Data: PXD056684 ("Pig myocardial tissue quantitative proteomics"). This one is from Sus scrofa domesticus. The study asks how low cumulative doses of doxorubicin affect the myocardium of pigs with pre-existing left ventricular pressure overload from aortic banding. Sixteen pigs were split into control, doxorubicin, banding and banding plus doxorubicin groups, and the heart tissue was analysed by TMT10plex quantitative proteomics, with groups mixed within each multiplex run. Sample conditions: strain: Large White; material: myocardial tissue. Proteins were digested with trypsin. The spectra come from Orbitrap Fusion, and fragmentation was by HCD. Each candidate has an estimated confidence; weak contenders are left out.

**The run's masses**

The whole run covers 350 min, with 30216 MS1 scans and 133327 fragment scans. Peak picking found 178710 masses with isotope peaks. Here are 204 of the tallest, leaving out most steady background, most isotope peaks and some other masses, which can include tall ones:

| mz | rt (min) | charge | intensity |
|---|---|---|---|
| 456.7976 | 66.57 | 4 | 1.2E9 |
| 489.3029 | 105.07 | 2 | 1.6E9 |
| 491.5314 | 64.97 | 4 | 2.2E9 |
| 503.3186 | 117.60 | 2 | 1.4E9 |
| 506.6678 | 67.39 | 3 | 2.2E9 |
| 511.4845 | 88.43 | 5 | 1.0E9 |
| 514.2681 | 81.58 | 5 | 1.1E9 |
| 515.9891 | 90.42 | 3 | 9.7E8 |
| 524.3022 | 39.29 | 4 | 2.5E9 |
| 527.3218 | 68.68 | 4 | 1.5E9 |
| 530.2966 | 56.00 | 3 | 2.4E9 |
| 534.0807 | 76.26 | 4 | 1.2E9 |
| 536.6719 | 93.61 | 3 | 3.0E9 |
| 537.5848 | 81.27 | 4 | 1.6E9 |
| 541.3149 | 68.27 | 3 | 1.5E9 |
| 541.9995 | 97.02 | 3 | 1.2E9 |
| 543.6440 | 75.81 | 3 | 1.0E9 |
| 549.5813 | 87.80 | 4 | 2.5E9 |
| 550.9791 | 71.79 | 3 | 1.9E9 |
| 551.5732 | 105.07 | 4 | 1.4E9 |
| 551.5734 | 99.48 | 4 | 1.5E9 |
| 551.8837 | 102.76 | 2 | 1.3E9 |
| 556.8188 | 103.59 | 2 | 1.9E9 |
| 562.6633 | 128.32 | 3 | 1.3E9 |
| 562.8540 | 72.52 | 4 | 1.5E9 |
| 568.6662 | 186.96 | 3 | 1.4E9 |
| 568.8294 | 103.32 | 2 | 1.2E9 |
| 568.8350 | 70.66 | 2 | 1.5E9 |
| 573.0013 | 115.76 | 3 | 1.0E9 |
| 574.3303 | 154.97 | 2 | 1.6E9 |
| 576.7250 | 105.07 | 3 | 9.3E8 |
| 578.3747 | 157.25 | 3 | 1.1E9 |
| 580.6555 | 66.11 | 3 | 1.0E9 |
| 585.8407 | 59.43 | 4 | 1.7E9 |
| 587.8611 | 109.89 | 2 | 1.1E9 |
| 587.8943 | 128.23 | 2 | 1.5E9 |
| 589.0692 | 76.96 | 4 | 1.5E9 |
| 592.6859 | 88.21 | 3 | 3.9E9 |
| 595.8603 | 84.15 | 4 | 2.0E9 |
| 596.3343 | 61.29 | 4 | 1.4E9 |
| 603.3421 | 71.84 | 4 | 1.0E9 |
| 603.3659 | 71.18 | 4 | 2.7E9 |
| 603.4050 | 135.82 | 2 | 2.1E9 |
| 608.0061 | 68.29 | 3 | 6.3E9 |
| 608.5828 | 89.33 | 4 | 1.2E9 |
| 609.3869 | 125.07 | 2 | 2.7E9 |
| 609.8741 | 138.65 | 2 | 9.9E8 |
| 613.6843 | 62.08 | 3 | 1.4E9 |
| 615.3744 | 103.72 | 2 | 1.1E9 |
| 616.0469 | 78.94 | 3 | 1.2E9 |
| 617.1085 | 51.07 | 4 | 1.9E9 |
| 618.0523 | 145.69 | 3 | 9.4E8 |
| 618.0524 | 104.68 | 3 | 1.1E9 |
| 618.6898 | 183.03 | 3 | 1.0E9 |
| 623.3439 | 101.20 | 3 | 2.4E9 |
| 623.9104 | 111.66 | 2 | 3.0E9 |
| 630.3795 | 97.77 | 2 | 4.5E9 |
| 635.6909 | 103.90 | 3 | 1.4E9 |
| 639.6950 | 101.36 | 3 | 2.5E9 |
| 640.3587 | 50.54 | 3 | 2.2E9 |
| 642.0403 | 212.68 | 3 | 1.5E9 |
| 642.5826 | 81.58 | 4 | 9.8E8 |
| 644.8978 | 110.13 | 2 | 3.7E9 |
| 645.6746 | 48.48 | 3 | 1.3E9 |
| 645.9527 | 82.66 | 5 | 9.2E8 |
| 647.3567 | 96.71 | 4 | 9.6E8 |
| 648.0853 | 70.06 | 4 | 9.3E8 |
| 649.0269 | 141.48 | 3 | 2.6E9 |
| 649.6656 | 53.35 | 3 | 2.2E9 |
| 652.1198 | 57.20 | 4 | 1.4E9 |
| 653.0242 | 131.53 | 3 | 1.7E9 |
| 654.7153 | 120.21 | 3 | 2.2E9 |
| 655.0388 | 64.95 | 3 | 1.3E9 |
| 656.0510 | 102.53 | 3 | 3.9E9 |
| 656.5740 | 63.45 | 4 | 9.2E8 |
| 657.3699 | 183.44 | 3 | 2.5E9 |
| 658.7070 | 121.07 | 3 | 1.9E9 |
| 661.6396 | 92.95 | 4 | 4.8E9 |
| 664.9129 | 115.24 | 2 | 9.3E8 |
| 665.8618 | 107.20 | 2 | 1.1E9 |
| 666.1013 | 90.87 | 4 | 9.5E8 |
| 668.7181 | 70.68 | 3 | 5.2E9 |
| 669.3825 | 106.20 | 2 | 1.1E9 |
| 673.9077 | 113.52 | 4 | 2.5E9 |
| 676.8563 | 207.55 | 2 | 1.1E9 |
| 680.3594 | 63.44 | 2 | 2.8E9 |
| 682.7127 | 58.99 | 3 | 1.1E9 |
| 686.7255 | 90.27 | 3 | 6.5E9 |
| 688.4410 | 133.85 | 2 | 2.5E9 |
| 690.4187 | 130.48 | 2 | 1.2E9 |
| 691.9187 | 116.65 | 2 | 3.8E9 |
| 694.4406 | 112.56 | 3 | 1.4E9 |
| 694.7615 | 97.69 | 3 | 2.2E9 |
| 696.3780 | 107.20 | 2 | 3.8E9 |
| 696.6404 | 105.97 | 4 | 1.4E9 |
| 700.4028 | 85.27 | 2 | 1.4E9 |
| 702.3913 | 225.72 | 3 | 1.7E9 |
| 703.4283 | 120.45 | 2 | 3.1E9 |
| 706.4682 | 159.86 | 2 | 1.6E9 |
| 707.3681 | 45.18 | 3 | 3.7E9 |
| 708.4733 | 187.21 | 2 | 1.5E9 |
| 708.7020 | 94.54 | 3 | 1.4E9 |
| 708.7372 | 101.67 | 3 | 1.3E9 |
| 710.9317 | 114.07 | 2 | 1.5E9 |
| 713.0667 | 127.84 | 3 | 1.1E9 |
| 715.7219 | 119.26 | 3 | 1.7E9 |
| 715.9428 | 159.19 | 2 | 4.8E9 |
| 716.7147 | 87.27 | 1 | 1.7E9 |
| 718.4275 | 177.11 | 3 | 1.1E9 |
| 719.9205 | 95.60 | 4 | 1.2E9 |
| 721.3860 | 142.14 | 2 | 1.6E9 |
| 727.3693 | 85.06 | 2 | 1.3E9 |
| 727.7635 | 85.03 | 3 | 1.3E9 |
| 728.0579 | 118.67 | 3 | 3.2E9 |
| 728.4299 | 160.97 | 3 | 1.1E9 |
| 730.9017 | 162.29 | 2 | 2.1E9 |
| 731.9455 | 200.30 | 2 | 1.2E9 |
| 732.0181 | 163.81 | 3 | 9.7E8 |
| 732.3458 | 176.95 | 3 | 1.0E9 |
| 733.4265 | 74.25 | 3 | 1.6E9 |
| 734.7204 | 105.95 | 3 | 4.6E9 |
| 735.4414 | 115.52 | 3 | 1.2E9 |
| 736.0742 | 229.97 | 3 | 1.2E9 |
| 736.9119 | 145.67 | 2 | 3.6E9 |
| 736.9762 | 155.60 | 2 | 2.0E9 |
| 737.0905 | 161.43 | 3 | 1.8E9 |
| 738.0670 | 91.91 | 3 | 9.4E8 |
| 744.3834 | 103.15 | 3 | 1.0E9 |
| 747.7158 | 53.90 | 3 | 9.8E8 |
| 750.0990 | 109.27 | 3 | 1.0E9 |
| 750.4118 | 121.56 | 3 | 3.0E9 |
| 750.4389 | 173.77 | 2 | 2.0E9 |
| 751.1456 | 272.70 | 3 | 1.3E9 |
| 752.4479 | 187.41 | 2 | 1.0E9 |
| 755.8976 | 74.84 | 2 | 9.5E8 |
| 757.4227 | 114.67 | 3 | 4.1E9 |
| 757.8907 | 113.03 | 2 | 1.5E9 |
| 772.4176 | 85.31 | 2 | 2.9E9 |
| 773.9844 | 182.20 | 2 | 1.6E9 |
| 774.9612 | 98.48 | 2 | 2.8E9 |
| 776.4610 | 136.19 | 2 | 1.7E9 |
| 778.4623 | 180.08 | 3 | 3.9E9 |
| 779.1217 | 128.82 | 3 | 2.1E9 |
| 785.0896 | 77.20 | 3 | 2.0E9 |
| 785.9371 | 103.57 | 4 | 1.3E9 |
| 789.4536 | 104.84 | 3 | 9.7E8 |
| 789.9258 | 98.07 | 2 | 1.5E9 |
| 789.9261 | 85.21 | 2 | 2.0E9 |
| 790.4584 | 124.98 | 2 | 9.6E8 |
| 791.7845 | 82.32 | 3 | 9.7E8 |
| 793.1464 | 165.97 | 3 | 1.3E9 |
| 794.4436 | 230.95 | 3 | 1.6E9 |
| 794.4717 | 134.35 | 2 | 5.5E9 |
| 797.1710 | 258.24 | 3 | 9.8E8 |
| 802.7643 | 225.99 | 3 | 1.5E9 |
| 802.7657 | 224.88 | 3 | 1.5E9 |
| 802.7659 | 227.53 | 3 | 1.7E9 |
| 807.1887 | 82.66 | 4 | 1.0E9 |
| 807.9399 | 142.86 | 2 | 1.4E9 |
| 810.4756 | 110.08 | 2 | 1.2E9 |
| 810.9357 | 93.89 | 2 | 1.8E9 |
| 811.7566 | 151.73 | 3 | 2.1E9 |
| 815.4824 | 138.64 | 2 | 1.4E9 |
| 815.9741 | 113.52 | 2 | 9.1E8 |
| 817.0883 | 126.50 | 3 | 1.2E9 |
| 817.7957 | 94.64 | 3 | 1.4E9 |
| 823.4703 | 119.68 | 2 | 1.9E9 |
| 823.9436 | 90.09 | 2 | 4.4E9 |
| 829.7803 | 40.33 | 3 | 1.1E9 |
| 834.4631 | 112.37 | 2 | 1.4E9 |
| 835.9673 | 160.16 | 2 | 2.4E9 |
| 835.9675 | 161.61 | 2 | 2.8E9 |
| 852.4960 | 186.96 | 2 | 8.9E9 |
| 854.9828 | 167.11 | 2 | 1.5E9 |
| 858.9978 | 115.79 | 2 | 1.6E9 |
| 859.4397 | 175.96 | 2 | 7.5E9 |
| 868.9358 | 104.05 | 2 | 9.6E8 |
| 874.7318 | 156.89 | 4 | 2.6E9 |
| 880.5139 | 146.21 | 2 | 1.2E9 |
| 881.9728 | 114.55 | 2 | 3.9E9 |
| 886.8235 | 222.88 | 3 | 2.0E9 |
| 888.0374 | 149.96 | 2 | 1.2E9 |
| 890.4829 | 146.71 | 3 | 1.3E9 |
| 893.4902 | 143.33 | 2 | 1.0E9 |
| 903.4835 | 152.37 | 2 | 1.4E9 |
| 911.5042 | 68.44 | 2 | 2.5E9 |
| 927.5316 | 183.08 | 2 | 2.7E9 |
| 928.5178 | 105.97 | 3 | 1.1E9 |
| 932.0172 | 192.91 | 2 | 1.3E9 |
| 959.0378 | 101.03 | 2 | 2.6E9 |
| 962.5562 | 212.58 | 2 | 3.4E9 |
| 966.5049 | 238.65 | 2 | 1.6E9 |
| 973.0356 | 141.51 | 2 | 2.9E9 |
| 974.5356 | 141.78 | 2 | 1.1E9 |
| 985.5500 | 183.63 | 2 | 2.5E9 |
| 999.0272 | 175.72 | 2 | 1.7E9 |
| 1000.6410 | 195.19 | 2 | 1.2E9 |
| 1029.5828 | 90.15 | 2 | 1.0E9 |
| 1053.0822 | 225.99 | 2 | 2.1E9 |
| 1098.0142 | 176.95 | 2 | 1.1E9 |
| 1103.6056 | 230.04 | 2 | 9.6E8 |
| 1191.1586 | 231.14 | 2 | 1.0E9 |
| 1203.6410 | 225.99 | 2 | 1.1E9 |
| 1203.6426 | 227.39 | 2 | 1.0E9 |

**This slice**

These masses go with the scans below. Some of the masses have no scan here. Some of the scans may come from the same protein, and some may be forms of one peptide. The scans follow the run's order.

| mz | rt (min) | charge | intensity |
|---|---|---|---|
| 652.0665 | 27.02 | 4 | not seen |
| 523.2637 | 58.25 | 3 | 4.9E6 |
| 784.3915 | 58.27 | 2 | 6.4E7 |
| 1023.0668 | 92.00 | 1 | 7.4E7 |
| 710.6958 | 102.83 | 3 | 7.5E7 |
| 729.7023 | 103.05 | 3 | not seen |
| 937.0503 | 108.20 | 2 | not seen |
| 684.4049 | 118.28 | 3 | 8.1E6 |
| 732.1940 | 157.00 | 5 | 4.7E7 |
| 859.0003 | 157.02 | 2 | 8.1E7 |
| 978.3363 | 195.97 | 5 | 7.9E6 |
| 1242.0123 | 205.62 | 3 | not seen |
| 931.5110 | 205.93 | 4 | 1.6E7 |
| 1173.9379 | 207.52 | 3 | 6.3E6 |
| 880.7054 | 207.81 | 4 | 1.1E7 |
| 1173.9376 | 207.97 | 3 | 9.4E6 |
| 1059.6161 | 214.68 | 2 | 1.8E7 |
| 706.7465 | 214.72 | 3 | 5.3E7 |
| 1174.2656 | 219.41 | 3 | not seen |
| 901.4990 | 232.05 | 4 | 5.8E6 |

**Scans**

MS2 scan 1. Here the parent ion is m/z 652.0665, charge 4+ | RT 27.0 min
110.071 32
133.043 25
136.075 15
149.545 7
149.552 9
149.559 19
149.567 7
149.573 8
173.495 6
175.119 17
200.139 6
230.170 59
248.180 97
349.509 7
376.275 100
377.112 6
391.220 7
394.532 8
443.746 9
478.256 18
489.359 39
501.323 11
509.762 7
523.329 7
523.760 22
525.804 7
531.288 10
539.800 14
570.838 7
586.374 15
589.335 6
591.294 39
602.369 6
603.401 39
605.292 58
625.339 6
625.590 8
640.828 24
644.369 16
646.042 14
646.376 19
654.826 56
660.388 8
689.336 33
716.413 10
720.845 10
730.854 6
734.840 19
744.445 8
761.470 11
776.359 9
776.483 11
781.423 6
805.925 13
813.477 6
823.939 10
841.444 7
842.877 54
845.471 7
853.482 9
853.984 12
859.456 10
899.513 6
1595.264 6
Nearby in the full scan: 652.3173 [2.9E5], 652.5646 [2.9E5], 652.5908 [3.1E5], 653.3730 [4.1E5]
Annotated peaks: {"y1": 376.275, "tag ion": 230.170, "b7²⁺": 605.292, "b8²⁺": 654.826, "b11²⁺": 842.877, "y3": 603.401, "y2": 489.359, "immonium H": 110.071, "immonium C(cam)": 133.043, "b6²⁺": 523.760, "b9²⁺": 734.840, "y3-NH3": 586.374, "immonium Y": 136.075, "y5": 761.470, "b10-H2O²⁺": 776.359, "b5²⁺": 443.746, "b3": 660.388, "y5-NH3": 744.445, "y7-H2O²⁺": 509.762, "RHP internal": 391.220, "b6³⁺": 349.509, "b2": 523.329, "C[Carbamidomethyl]TD internal": 377.112}
Putative peptide: [TMT6plex]-HRHPEC[Carbamidomethyl]YVC[Carbamidomethyl]TDC[Carbamidomethyl]GTNLK[TMT6plex] (99%)
Source protein: PDZ and LIM domain 1 (PDLIM1, A0A8D1IC98)

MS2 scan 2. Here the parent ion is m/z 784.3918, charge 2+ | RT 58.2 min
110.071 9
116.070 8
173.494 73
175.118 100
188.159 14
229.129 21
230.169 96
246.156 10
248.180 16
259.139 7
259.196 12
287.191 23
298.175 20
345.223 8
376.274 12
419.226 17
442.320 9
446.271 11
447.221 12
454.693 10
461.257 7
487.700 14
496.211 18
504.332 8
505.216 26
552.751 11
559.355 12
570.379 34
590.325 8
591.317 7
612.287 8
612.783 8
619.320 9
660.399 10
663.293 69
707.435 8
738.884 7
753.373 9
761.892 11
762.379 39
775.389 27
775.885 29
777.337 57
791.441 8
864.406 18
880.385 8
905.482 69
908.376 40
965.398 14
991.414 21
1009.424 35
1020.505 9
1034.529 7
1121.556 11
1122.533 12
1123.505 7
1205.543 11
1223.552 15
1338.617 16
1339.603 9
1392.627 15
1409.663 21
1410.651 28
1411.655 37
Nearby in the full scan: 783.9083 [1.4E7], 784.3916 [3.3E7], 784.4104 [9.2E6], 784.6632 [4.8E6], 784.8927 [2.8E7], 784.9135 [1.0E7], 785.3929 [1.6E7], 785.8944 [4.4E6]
Annotated peaks: {"y1": 175.118, "tag ion": 230.169, "y8": 905.482, "b4": 663.293, "b5": 777.337, "b6": 908.376, "b7": 1009.424, "p-H2O²⁺ 13C": 775.885, "p-H2O²⁺": 775.389, "b1": 287.191, "y2-NH3": 229.129, "b7-H2O": 991.414, "a2": 419.226, "b9": 1223.552, "a1": 259.196, "y5": 559.355, "b2": 447.221, "y10": 1121.556, "y4": 446.271, "b9-H2O": 1205.543, "y6": 660.399, "y2": 246.156, "y9": 1020.505, "a6": 880.385, "y7": 791.441, "y3": 345.223}
Putative peptide: [TMT6plex]-GC[Carbamidomethyl]TDNMTLTVAR (99%)
Source protein: PDZ and LIM domain 1 (PDLIM1, A0A8D1IC98)

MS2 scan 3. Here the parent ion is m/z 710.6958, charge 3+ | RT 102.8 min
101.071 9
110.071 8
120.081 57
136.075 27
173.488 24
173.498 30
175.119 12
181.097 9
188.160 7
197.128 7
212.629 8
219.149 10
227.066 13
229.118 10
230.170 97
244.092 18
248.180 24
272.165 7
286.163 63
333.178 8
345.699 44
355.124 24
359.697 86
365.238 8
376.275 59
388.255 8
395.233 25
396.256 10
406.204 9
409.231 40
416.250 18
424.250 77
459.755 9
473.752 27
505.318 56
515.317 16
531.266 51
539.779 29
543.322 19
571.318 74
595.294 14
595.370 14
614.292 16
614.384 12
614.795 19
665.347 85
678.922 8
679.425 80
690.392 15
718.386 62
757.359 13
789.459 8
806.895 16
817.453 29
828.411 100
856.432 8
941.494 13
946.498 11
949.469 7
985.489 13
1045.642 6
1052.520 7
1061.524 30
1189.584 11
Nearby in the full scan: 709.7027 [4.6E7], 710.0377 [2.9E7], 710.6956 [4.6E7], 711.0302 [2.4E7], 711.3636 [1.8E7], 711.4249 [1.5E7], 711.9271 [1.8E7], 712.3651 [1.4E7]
Annotated peaks: {"y4": 828.411, "tag ion": 230.170, "b4²⁺": 359.697, "y3": 665.347, "b2": 424.250, "b3": 571.318, "b3²⁺": 286.163, "b4": 718.386, "y1": 376.275, "immonium F": 120.081, "y2": 505.318, "b7²⁺": 531.266, "b5²⁺": 409.231, "b7": 1061.524, "b5": 817.453, "immonium Y": 136.075, "b6²⁺": 473.752, "a3": 543.322, "DQ internal": 244.092, "a4": 690.392, "b8²⁺": 595.294, "y5": 941.494, "b8": 1189.584, "b6": 946.498, "VE internal": 229.118, "a2": 396.256, "immonium Q": 101.071, "a5": 789.459, "b2²⁺": 212.629, "immonium H": 110.071, "y3²⁺": 333.178, "y6-NH3": 1052.520}
Putative peptide: [TMT6plex]-GHFFVEDQIYC[Carbamidomethyl]EK[TMT6plex] (99%)
Source protein: PDZ and LIM domain 1 (PDLIM1, A0A8D1IC98)

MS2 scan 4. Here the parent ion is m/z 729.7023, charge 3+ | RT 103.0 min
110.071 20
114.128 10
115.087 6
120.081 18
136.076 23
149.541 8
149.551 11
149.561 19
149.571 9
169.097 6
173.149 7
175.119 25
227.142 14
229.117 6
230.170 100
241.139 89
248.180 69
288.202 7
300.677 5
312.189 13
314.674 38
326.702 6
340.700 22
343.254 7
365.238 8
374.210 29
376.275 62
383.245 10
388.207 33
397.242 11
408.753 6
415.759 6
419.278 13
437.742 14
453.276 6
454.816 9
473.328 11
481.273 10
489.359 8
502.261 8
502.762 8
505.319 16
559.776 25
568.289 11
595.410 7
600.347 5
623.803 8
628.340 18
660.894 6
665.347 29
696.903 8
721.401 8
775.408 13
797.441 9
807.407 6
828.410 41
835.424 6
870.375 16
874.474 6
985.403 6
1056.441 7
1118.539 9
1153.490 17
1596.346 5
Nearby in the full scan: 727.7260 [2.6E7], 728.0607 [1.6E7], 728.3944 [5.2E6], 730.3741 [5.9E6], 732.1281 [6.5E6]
Against scan 3, the neutral mass is about 57.02 Da heavier. Shared peaks include scan 3's y1, y2, y3 and y4. Shifted by that mass, divided by the ion's charge: scan 3's b2 to 481.273, b2²⁺ to 241.139, b3 to 628.340, b3²⁺ to 314.674, b4 to 775.408.
Annotated peaks: {"tag ion": 230.170, "b2²⁺": 241.139, "y1": 376.275, "y4": 828.410, "b3²⁺": 314.674, "b4²⁺": 388.207, "y3": 665.347, "b7²⁺": 559.776, "immonium Y": 136.076, "immonium H": 110.071, "b3": 628.340, "immonium F": 120.081, "y2": 505.319, "b5²⁺": 437.742, "b4": 775.408, "b2": 481.273, "b7": 1118.539, "b6²⁺ 13C": 502.762, "b6²⁺": 502.261, "b8²⁺": 623.803, "b5": 874.474, "a2": 453.276, "VE internal": 229.117, "a3": 600.347}
Putative peptide: [TMT6plex]-GH[Carbamidomethyl]FFVEDQIYC[Carbamidomethyl]EK[TMT6plex] (75%)
Source protein: PDZ and LIM domain 1 (PDLIM1, A0A8D1IC98), if the peptide is right

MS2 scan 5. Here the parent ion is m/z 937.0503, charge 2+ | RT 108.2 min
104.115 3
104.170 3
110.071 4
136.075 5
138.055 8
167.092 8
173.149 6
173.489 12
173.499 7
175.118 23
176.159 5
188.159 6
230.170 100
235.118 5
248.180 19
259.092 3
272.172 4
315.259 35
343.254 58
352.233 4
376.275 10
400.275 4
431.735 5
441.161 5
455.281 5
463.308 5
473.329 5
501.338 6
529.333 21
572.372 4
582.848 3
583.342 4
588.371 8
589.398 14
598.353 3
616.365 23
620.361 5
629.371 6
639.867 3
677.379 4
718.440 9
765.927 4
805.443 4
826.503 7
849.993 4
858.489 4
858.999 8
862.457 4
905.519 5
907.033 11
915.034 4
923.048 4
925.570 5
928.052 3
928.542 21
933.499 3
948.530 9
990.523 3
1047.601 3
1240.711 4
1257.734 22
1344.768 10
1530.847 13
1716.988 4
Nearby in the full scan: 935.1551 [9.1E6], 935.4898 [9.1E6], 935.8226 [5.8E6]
Annotated peaks: {"tag ion": 230.170, "b1": 343.254, "a1": 315.259, "b3": 616.365, "y1": 175.118, "y9": 1257.734, "b2": 529.333, "p-NH3²⁺": 928.542, "y3": 589.398, "y11": 1530.847, "y10": 1344.768, "y4": 718.440, "y6": 948.530, "a3": 588.371, "b5": 826.503, "a2": 501.338, "y9²⁺": 629.371, "b6": 925.570, "y9-H2O²⁺": 620.361, "b11²⁺": 849.993, "y11²⁺": 765.927, "y3-NH3": 572.372, "y9-NH3": 1240.711, "p-H2O²⁺": 928.052, "EE internal": 259.092, "b3-H2O": 598.353, "y7": 1047.601}
Putative peptide: [TMT6plex]-IWSPLVTEEGK[TMT6plex]R (99%)
Source protein: PDZ and LIM domain 1 (PDLIM1, A0A8D1IC98)

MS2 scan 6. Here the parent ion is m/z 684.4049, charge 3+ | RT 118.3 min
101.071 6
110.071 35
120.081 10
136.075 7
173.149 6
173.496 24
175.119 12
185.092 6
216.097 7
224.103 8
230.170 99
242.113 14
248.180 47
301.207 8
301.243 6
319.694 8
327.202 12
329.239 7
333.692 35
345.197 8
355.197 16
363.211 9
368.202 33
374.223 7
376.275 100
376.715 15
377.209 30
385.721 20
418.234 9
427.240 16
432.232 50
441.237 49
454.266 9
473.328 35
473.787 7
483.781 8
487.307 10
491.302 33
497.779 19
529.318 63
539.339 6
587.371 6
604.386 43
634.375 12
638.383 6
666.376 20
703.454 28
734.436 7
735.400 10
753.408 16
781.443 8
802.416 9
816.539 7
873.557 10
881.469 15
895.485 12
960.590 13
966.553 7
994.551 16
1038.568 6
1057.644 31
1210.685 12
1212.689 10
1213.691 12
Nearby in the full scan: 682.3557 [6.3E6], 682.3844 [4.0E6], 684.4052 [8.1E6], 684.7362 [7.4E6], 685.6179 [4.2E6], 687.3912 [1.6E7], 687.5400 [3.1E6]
Annotated peaks: {"y1": 376.275, "tag ion": 230.170, "b3": 529.318, "b6-H2O²⁺": 432.232, "b6²⁺": 441.237, "y3": 604.386, "b4²⁺": 333.692, "immonium H": 110.071, "b5-H2O²⁺": 368.202, "y2": 491.302, "y8": 1057.644, "b5²⁺": 377.209, "y4": 703.454, "b4": 666.376, "b7²⁺": 497.779, "LPSG internal": 355.197, "b7": 994.551, "b5": 753.408, "b6": 881.469, "PSG internal": 242.113, "y7": 960.590, "y6": 873.557, "b5-H2O": 735.400, "PSGLV internal": 454.266, "b1": 301.207, "PSG-H2O internal": 224.103, "SQ internal": 216.097, "y5": 816.539, "a7": 966.553, "PS internal": 185.092, "immonium Q": 101.071, "a4": 638.383}
Putative peptide: [TMT6plex]-ALDHSQLPSGLVIDK[TMT6plex] (99%)
Source protein: PDZ and LIM domain 1 (PDLIM1, A0A8D1IC98)

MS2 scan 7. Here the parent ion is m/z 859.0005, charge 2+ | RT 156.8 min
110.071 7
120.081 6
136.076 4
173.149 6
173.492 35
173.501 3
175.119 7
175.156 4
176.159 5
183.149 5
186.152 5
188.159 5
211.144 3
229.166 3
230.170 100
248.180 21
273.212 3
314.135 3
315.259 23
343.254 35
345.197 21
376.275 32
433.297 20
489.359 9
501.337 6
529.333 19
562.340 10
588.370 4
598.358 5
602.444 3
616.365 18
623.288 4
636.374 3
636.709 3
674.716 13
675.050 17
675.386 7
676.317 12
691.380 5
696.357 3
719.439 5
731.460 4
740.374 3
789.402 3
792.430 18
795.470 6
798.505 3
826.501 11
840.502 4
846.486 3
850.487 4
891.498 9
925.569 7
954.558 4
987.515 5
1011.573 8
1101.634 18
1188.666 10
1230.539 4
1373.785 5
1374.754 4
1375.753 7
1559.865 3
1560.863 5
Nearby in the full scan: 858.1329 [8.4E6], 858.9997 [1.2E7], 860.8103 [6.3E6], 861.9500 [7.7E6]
Against scan 5, this peptide measures about 156.10 Da lighter. Recurring here: scan 5's b1, b2, b3, b5 and b6. Shifted by that mass: that scan's y3 to 433.297 (y2 here), y4 to 562.340 (y3 here), y6 to 792.430 (y5 here), y7 to 891.498 (y6 here), y9 to 1101.634 (y8 here).
Annotated peaks: {"tag ion": 230.170, "b1": 343.254, "y1": 376.275, "a1": 315.259, "y2": 433.297, "b2": 529.333, "b3": 616.365, "y8": 1101.634, "y5": 792.430, "b5": 826.501, "y9": 1188.666, "y3": 562.340, "y6": 891.498, "b6": 925.569, "y10 13C": 1375.753, "a2": 501.337, "y4": 691.380, "b3-H2O": 598.358, "y10": 1374.754, "a3": 588.370, "p-NH3²⁺": 850.487, "a5": 798.505}
Putative peptide: [TMT6plex]-IWSPLVTEEGK[TMT6plex] (99%)
Source protein: PDZ and LIM domain 1 (PDLIM1, A0A8D1IC98)

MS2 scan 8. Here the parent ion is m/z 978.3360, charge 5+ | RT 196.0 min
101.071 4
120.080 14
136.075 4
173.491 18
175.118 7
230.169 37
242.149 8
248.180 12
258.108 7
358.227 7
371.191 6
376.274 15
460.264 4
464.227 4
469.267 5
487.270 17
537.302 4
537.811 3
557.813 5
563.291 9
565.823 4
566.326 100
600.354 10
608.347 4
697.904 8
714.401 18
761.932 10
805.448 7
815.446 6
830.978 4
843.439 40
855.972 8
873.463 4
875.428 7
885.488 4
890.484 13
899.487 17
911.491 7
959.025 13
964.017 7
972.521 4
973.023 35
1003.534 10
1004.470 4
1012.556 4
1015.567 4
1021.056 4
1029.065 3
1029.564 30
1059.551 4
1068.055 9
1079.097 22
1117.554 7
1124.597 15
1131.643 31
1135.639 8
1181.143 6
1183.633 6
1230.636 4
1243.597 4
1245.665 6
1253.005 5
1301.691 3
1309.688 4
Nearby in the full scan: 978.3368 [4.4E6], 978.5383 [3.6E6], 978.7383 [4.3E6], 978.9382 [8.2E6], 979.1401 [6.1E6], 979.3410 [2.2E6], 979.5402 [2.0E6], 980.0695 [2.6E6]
Annotated peaks: {"y8²⁺": 566.326, "b5": 843.439, "tag ion": 230.169, "b13²⁺": 973.023, "y8": 1131.643, "b14²⁺": 1029.564, "b15²⁺": 1079.097, "b4": 714.401, "b12²⁺": 899.487, "b2": 487.270, "y16²⁺": 1124.597, "immonium F": 120.080, "b12-H2O²⁺": 890.484, "b3": 600.354, "y14²⁺": 1003.534, "b9²⁺": 761.932, "y15²⁺": 1068.055, "y5": 563.291, "b8²⁺": 697.904, "LQ internal": 242.149, "b16²⁺": 1135.639, "b11²⁺": 855.972, "y1": 175.118, "b13-H2O²⁺": 964.017, "b1": 358.227, "QE internal": 258.108, "b10²⁺": 805.448, "a5": 815.446, "LQE internal": 371.191, "y18²⁺": 1245.665, "y17²⁺": 1181.143, "b27³⁺": 1253.005, "y8-NH3²⁺": 557.813, "y11²⁺": 830.978, "b14-NH3²⁺": 1021.056, "immonium Q": 101.071, "y19³⁺": 873.463, "y15-NH3²⁺": 1059.551, "y19²⁺": 1309.688}
Putative peptide: [TMT6plex]-QELNEPPK[TMT6plex]QSTSFLVLQEILESEEK[TMT6plex]GDPNK[TMT6plex]PSGFR (99%)
Source protein: PDZ and LIM domain 1 (PDLIM1, A0A8D1IC98)

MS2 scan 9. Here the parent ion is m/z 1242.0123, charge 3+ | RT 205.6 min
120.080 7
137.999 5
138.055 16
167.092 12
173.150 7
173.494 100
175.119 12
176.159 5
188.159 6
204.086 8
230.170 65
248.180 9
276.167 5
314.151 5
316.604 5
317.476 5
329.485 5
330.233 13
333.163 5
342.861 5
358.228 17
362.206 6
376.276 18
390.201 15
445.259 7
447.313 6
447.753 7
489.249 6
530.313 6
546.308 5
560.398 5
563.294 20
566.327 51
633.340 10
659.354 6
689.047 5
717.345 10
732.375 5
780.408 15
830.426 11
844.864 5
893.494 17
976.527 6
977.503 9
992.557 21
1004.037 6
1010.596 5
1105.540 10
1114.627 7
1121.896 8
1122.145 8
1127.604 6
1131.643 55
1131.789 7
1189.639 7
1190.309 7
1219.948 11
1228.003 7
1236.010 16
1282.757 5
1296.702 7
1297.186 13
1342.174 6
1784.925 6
Annotated peaks: {"tag ion": 230.170, "y8": 1131.643, "y8²⁺": 566.327, "b7": 992.557, "y5": 563.294, "b1": 358.228, "b6": 893.494, "p-NH3³⁺": 1236.010, "b5": 780.408, "a1": 330.233, "y1": 175.119, "b4": 633.340, "b2": 445.259, "immonium F": 120.080, "y8-NH3": 1114.627, "b19²⁺": 1296.702, "EK[TMT6plex]GD internal": 659.354, "K[TMT6plex]GD internal": 530.313, "b3": 546.308}
Putative peptide: [TMT6plex]-QSTSFLVLQEILESEEK[TMT6plex]GDPNK[TMT6plex]PSGFR selected as M+1 (90%)
Source protein: PDZ and LIM domain 1 (PDLIM1, A0A8D1IC98)

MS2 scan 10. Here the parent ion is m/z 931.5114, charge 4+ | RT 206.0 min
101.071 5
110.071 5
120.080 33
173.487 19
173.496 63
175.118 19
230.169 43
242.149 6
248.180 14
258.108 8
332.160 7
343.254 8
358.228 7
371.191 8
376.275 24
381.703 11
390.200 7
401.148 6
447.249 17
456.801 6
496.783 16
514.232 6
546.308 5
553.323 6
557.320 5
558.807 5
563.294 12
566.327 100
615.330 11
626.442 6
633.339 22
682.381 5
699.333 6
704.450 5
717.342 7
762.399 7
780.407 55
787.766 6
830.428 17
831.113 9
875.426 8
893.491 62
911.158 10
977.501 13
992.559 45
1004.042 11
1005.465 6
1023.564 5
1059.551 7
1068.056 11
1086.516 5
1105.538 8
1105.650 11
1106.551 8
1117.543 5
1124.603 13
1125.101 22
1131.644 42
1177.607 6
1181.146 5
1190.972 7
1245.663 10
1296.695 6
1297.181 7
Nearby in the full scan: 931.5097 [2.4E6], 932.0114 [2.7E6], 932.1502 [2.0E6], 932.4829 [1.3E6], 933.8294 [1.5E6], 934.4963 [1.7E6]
Compared with scan 8, this peptide measures about 1164.63 Da lighter. Recurring here: that scan's y1, y5, y8, y8²⁺, y15²⁺, y16²⁺, y17²⁺ and y18²⁺.
Annotated peaks: {"y8²⁺": 566.327, "b6": 893.491, "b5": 780.407, "b7": 992.559, "tag ion": 230.169, "y8": 1131.644, "immonium F": 120.080, "y16²⁺ 13C": 1125.101, "b4": 633.339, "y1": 175.118, "y16²⁺": 1124.603, "y5": 563.294, "y15²⁺": 1068.056, "b4-H2O": 615.330, "b8": 1105.650, "y18²⁺": 1245.663, "y20³⁺": 911.158, "QE internal": 258.108, "LQE internal": 371.191, "b1": 358.228, "y15-NH3²⁺": 1059.551, "b5-H2O": 762.399, "b19²⁺": 1296.695, "y17³⁺": 787.766, "LQ internal": 242.149, "immonium Q": 101.071, "y17²⁺": 1181.146, "b3": 546.308, "y8-H2O²⁺": 557.320}
Putative peptide: [TMT6plex]-QSTSFLVLQEILESEEK[TMT6plex]GDPNK[TMT6plex]PSGFR (99%)
Source protein: PDZ and LIM domain 1 (PDLIM1, A0A8D1IC98)

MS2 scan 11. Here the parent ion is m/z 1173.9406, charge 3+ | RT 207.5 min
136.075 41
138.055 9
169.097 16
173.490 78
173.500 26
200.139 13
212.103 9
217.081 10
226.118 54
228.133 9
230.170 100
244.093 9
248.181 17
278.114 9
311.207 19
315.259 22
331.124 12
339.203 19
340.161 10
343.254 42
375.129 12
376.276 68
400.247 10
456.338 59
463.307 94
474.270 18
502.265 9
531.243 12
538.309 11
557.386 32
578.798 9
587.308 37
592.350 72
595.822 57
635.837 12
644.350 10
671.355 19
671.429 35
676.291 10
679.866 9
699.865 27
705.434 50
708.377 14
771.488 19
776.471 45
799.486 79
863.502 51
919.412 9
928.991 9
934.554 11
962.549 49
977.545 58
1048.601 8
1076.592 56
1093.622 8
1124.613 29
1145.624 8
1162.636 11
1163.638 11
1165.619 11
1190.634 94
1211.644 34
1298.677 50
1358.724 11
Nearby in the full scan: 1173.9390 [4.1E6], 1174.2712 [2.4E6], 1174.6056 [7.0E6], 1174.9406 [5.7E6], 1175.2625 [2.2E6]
Annotated peaks: {"tag ion": 230.170, "b8": 1190.634, "y2": 463.307, "b5": 799.486, "y3": 592.350, "y1": 376.276, "b2": 456.338, "y7": 977.545, "b7": 1076.592, "PAG internal": 226.118, "y6": 863.502, "y4": 705.434, "y10": 1298.677, "b6": 962.549, "y5": 776.471, "b1": 343.254, "immonium Y": 136.075, "b4": 671.429, "y9": 1211.644, "b3": 557.386, "y8": 1124.613, "a1": 315.259, "a5": 771.488, "PAGL internal": 339.203, "PA internal": 169.097, "NI-CO internal": 200.139, "SEN internal": 331.124, "b10": 1358.724, "a6": 934.554, "a8 13C": 1163.638, "a8": 1162.636, "SE internal": 217.081, "NPAG internal": 340.161, "EN internal": 244.093, "YN internal": 278.114, "NP internal": 212.103, "PAGLY internal": 502.265, "NI internal": 228.133, "a7": 1048.601}
Putative peptide: [TMT6plex]-IITNQYNNPAGLYSSENISSFNSALESK[TMT6plex] (99%)
Source protein: PDZ and LIM domain 1 (PDLIM1, A0A8D1IC98)

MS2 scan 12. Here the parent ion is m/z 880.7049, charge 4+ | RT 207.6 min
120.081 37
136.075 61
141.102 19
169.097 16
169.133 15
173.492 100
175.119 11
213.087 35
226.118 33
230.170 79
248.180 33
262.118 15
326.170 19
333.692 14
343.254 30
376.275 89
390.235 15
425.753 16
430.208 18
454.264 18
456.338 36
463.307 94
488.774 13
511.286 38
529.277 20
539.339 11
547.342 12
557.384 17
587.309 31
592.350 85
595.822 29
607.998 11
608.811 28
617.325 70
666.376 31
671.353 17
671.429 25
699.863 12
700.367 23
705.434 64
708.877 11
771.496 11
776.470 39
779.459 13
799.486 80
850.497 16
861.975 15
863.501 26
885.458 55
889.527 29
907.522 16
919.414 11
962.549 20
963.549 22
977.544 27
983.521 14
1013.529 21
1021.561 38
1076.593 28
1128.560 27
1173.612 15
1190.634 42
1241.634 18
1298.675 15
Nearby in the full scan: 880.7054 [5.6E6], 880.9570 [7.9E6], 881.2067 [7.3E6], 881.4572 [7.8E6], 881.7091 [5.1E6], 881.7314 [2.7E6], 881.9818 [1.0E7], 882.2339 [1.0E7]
Same neutral mass as scan 11, at another charge and at about the same time. Shared peaks include that scan's y1, y2, y3, y4, y5, y6, y7 and y10.
Annotated peaks: {"y2": 463.307, "y1": 376.275, "y3": 592.350, "b5": 799.486, "tag ion": 230.170, "y4": 705.434, "immonium Y": 136.075, "b8": 1190.634, "y5": 776.470, "immonium F": 120.081, "b2": 456.338, "PAG internal": 226.118, "b1": 343.254, "b7": 1076.593, "y7": 977.544, "y6": 863.501, "b4": 671.429, "b6 13C": 963.549, "b6": 962.549, "PA-CO internal": 141.102, "b3": 557.384, "PA internal": 169.097, "FN internal": 262.118, "b8-NH3": 1173.612, "y10": 1298.675, "a5": 771.496}
Putative peptide: [TMT6plex]-IITNQYNNPAGLYSSENISSFNSALESK[TMT6plex] (99%)
Source protein: PDZ and LIM domain 1 (PDLIM1, A0A8D1IC98)

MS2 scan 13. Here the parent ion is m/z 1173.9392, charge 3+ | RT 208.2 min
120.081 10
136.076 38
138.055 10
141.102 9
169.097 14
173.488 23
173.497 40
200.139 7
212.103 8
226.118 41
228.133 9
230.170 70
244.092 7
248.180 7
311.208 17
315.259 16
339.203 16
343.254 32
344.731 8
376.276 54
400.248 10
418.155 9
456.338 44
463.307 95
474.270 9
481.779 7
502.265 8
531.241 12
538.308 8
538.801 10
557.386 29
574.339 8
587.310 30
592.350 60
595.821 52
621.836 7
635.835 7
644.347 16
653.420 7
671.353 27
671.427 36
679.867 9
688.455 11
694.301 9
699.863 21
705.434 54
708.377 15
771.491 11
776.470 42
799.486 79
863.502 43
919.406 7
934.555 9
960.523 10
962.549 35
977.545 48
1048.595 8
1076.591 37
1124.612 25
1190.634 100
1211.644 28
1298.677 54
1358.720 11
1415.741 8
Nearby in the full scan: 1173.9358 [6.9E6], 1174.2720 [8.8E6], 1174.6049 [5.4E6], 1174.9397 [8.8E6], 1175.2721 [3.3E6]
Same precursor as scan 11. Shared peaks include scan 11's y3, y4, y5, y6, y7, y8, y9 and y10.
Annotated peaks: {"b8": 1190.634, "y2": 463.307, "b5": 799.486, "tag ion": 230.170, "y3": 592.350, "y1": 376.276, "y10": 1298.677, "y4": 705.434, "y7": 977.545, "b2": 456.338, "y6": 863.502, "y5": 776.470, "PAG internal": 226.118, "immonium Y": 136.076, "b7": 1076.591, "b4": 671.427, "b6": 962.549, "b1": 343.254, "b3": 557.386, "y9": 1211.644, "y8": 1124.612, "PAGL internal": 339.203, "a1": 315.259, "PA internal": 169.097, "b10": 1358.720, "a5": 771.491, "y7-NH3": 960.523, "immonium F": 120.081, "PA-CO internal": 141.102, "a6": 934.555, "SSEN internal": 418.155, "NI internal": 228.133, "y3-H2O": 574.339, "a7": 1048.595, "PAGLY internal": 502.265, "b11": 1415.741, "NP internal": 212.103, "EN internal": 244.092, "b4-H2O": 653.420, "NI-CO internal": 200.139}
Putative peptide: [TMT6plex]-IITNQYNNPAGLYSSENISSFNSALESK[TMT6plex] (99%)
Source protein: PDZ and LIM domain 1 (PDLIM1, A0A8D1IC98)

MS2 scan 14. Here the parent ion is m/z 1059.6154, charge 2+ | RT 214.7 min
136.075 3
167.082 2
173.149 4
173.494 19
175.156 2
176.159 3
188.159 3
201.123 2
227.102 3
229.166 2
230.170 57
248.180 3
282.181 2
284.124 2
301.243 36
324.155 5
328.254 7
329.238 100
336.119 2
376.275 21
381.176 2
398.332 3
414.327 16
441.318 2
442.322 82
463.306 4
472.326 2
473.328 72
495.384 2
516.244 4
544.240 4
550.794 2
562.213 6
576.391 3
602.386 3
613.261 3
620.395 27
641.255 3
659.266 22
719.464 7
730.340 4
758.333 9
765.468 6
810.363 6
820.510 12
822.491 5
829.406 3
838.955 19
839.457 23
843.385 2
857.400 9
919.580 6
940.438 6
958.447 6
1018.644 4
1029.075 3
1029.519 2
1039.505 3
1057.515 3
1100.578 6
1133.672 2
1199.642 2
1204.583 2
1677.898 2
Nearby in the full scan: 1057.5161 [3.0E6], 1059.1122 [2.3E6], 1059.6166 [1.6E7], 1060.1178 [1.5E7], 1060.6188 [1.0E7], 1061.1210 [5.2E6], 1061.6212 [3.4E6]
Annotated peaks: {"b1": 329.238, "b2": 442.322, "y2": 473.328, "tag ion": 230.170, "a1": 301.243, "y3": 620.395, "y13²⁺ 13C": 839.457, "PPEGYD internal": 659.266, "y1": 376.275, "y13²⁺": 838.955, "a2": 414.327, "y5": 820.510, "y4": 719.464, "PEGYD internal": 562.213, "b5": 765.468, "b8": 1100.578, "y6": 919.580, "PPE internal": 324.155, "b6": 822.491, "y7": 1018.644, "PPEGY internal": 544.240, "PE internal": 227.102, "immonium Y": 136.075, "y3-H2O": 602.386, "b9": 1199.642, "PEG internal": 284.124, "PPEG internal": 381.176, "GYD internal": 336.119, "VT internal": 201.123, "y8": 1133.672}
Putative peptide: [TMT6plex]-VIPPEGYDVVTVFPK[TMT6plex] (99%)
Source protein: PDZ and LIM domain 1 (PDLIM1, A0A8D1IC98)

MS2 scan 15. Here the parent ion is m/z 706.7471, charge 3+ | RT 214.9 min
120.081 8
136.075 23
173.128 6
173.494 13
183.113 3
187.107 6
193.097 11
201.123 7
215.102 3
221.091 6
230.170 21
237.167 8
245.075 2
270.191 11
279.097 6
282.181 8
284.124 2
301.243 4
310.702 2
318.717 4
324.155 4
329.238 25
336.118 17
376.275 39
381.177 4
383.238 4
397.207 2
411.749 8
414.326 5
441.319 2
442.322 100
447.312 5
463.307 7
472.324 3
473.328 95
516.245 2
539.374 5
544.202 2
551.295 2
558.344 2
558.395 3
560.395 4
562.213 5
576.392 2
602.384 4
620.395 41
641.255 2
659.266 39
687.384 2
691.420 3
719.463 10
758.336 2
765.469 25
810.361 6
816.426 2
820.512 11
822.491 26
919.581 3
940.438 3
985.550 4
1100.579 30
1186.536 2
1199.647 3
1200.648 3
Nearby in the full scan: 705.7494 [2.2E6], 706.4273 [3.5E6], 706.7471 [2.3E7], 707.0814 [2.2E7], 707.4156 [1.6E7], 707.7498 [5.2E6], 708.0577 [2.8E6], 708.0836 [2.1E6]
The same neutral mass as scan 14, in a different charge state and at about the same time. Recurring here: that scan's b8, b9, y1, y2, y3, y4, y5 and y6.
Annotated peaks: {"b2": 442.322, "y2": 473.328, "y3": 620.395, "y1": 376.275, "PPEGYD internal": 659.266, "b8": 1100.579, "b6": 822.491, "b5": 765.469, "b1": 329.238, "immonium Y": 136.075, "tag ion": 230.170, "GYD internal": 336.118, "y5": 820.512, "GY-CO internal": 193.097, "y4": 719.463, "y2²⁺": 237.167, "immonium F": 120.081, "VT internal": 201.123, "DV-CO internal": 187.107, "GY internal": 221.091, "YD internal": 279.097, "VT-CO internal": 173.128, "PEGYD internal": 562.213, "b3": 539.374, "a2": 414.326, "a1": 301.243, "b7": 985.550, "PPE internal": 324.155, "PPEG internal": 381.177, "y3-H2O": 602.384, "y6": 919.581, "b9 13C": 1200.648, "b9": 1199.647, "DV internal": 215.102, "VT-H2O internal": 183.113, "y3²⁺": 310.702, "PEG internal": 284.124}
Putative peptide: [TMT6plex]-VIPPEGYDVVTVFPK[TMT6plex] (99%)
Source protein: PDZ and LIM domain 1 (PDLIM1, A0A8D1IC98)
Looks chimeric with: [TMT6plex]-NLTEEM[Oxidation]AGLDEIIAK[TMT6plex] [z=3] - y2 447.312, b3 558.344, y3 560.395, b4 687.384, b5 816.426

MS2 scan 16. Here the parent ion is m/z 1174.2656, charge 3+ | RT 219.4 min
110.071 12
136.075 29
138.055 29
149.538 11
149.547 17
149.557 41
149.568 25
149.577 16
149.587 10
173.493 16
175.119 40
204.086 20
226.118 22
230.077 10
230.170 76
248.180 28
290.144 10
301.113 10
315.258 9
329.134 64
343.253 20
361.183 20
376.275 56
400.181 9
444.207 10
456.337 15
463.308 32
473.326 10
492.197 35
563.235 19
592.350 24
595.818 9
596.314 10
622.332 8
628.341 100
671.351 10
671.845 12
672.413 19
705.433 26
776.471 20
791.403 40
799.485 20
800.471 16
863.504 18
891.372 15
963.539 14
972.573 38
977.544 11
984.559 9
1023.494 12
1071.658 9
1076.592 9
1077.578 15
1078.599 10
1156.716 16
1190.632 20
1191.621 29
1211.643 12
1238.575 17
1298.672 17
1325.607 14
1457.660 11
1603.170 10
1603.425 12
Against scan 11, this peptide measures about 0.97 Da heavier. The peaks in common include scan 11's y2, y3, y4, y5, y6, y7, y9 and y10. Moved by the same mass: that scan's b4 to 672.413, b5 to 800.471, b6 to 963.539, b7 to 1077.578, b8 to 1191.621.
Annotated peaks: {"tag ion": 230.170, "y1": 376.275, "y2": 463.308, "b8": 1191.621, "immonium Y": 136.075, "y4": 705.433, "y3": 592.350, "PAG internal": 226.118, "b1": 343.253, "y5": 776.471, "b4": 672.413, "y6": 863.504, "y10": 1298.672, "b5": 800.471, "b7": 1077.578, "b2": 456.337, "b6": 963.539, "y9": 1211.643, "y7": 977.544, "SENI internal": 444.207, "a1": 315.258}
Putative peptide: [TMT6plex]-IITN[Deamidated]QYNNPAGLYSSENISSFNSALESK[TMT6plex] (95%)
Source protein: PDZ and LIM domain 1 (PDLIM1, A0A8D1IC98)

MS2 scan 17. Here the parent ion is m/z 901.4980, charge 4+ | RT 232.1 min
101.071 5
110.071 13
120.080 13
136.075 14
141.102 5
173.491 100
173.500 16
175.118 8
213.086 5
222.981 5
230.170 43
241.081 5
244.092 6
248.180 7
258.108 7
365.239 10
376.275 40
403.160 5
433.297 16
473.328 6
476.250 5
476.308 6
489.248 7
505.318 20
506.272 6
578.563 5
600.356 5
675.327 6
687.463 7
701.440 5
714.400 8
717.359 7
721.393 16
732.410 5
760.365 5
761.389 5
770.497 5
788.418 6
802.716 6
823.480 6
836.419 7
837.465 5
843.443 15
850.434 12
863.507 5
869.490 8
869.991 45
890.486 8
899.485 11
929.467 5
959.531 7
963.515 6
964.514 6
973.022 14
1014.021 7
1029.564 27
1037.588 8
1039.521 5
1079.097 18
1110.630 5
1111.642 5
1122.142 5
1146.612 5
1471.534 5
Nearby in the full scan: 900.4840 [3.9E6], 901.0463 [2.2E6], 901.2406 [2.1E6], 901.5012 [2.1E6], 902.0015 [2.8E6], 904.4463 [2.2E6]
Relative to scan 8, the neutral mass is about 1284.68 Da lighter. The peaks in common include scan 8's b3, b4, b5, b12²⁺, b13²⁺, b14²⁺ and b15²⁺.
Annotated peaks: {"tag ion": 230.170, "y1": 376.275, "b14²⁺": 1029.564, "y2": 505.318, "b15²⁺": 1079.097, "y4": 721.393, "b5": 843.443, "b13²⁺": 973.022, "immonium F": 120.080, "y5": 850.434, "b12²⁺": 899.485, "b12-H2O²⁺": 890.486, "b4": 714.400, "b13-NH3²⁺": 964.514, "y6": 963.515, "immonium Q": 101.071, "b3": 600.356}
Putative peptide: [TMT6plex]-QELNEPPK[TMT6plex]QSTSFLVLQEILESEEK[TMT6plex] (99%)
Source protein: PDZ and LIM domain 1 (PDLIM1, A0A8D1IC98)

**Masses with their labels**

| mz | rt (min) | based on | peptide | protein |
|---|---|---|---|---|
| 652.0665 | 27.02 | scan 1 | [TMT6plex]-HRHPEC[Carbamidomethyl]YVC[Carbamidomethyl]TDC[Carbamidomethyl]GTNLK[TMT6plex] | PDLIM1 |
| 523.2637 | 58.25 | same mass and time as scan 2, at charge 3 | [TMT6plex]-GC[Carbamidomethyl]TDNMTLTVAR | PDLIM1 |
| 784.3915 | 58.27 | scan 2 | [TMT6plex]-GC[Carbamidomethyl]TDNMTLTVAR | PDLIM1 |
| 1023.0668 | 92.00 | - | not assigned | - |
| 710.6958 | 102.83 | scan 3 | [TMT6plex]-GHFFVEDQIYC[Carbamidomethyl]EK[TMT6plex] | PDLIM1 |
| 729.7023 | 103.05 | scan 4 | [TMT6plex]-GH[Carbamidomethyl]FFVEDQIYC[Carbamidomethyl]EK[TMT6plex] (uncertain) | PDLIM1, if the peptide is right |
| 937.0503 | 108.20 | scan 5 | [TMT6plex]-IWSPLVTEEGK[TMT6plex]R | PDLIM1 |
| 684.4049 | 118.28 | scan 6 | [TMT6plex]-ALDHSQLPSGLVIDK[TMT6plex] | PDLIM1 |
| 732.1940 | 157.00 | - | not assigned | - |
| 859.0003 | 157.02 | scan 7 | [TMT6plex]-IWSPLVTEEGK[TMT6plex] | PDLIM1 |
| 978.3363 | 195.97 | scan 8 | [TMT6plex]-QELNEPPK[TMT6plex]QSTSFLVLQEILESEEK[TMT6plex]GDPNK[TMT6plex]PSGFR | PDLIM1 |
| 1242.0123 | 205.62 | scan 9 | [TMT6plex]-QSTSFLVLQEILESEEK[TMT6plex]GDPNK[TMT6plex]PSGFR selected as M+1 | PDLIM1 |
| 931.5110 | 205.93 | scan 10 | [TMT6plex]-QSTSFLVLQEILESEEK[TMT6plex]GDPNK[TMT6plex]PSGFR | PDLIM1 |
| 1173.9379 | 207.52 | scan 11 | [TMT6plex]-IITNQYNNPAGLYSSENISSFNSALESK[TMT6plex] | PDLIM1 |
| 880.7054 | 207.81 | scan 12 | [TMT6plex]-IITNQYNNPAGLYSSENISSFNSALESK[TMT6plex] | PDLIM1 |
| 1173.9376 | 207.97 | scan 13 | [TMT6plex]-IITNQYNNPAGLYSSENISSFNSALESK[TMT6plex] | PDLIM1 |
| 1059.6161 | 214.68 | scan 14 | [TMT6plex]-VIPPEGYDVVTVFPK[TMT6plex] | PDLIM1 |
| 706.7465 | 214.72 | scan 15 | [TMT6plex]-VIPPEGYDVVTVFPK[TMT6plex] | PDLIM1 |
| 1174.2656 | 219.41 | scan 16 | [TMT6plex]-IITN[Deamidated]QYNNPAGLYSSENISSFNSALESK[TMT6plex] | PDLIM1 |
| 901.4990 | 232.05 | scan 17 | [TMT6plex]-QELNEPPK[TMT6plex]QSTSFLVLQEILESEEK[TMT6plex] | PDLIM1 |

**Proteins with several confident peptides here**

- Scans 1, 2, 3, 5, 6, 7, 8, 9, 10, 11, 12, 13, 14, 15, 16 and 17: 11 peptides of PDZ and LIM domain 1 (PDLIM1, A0A8D1IC98). These scans cover residues 243-254, 259-270, 310-337, 349-363, 375-409, 449-465, 468-480 and 486-500 of its 500 residues. Scan 4 may belong here too.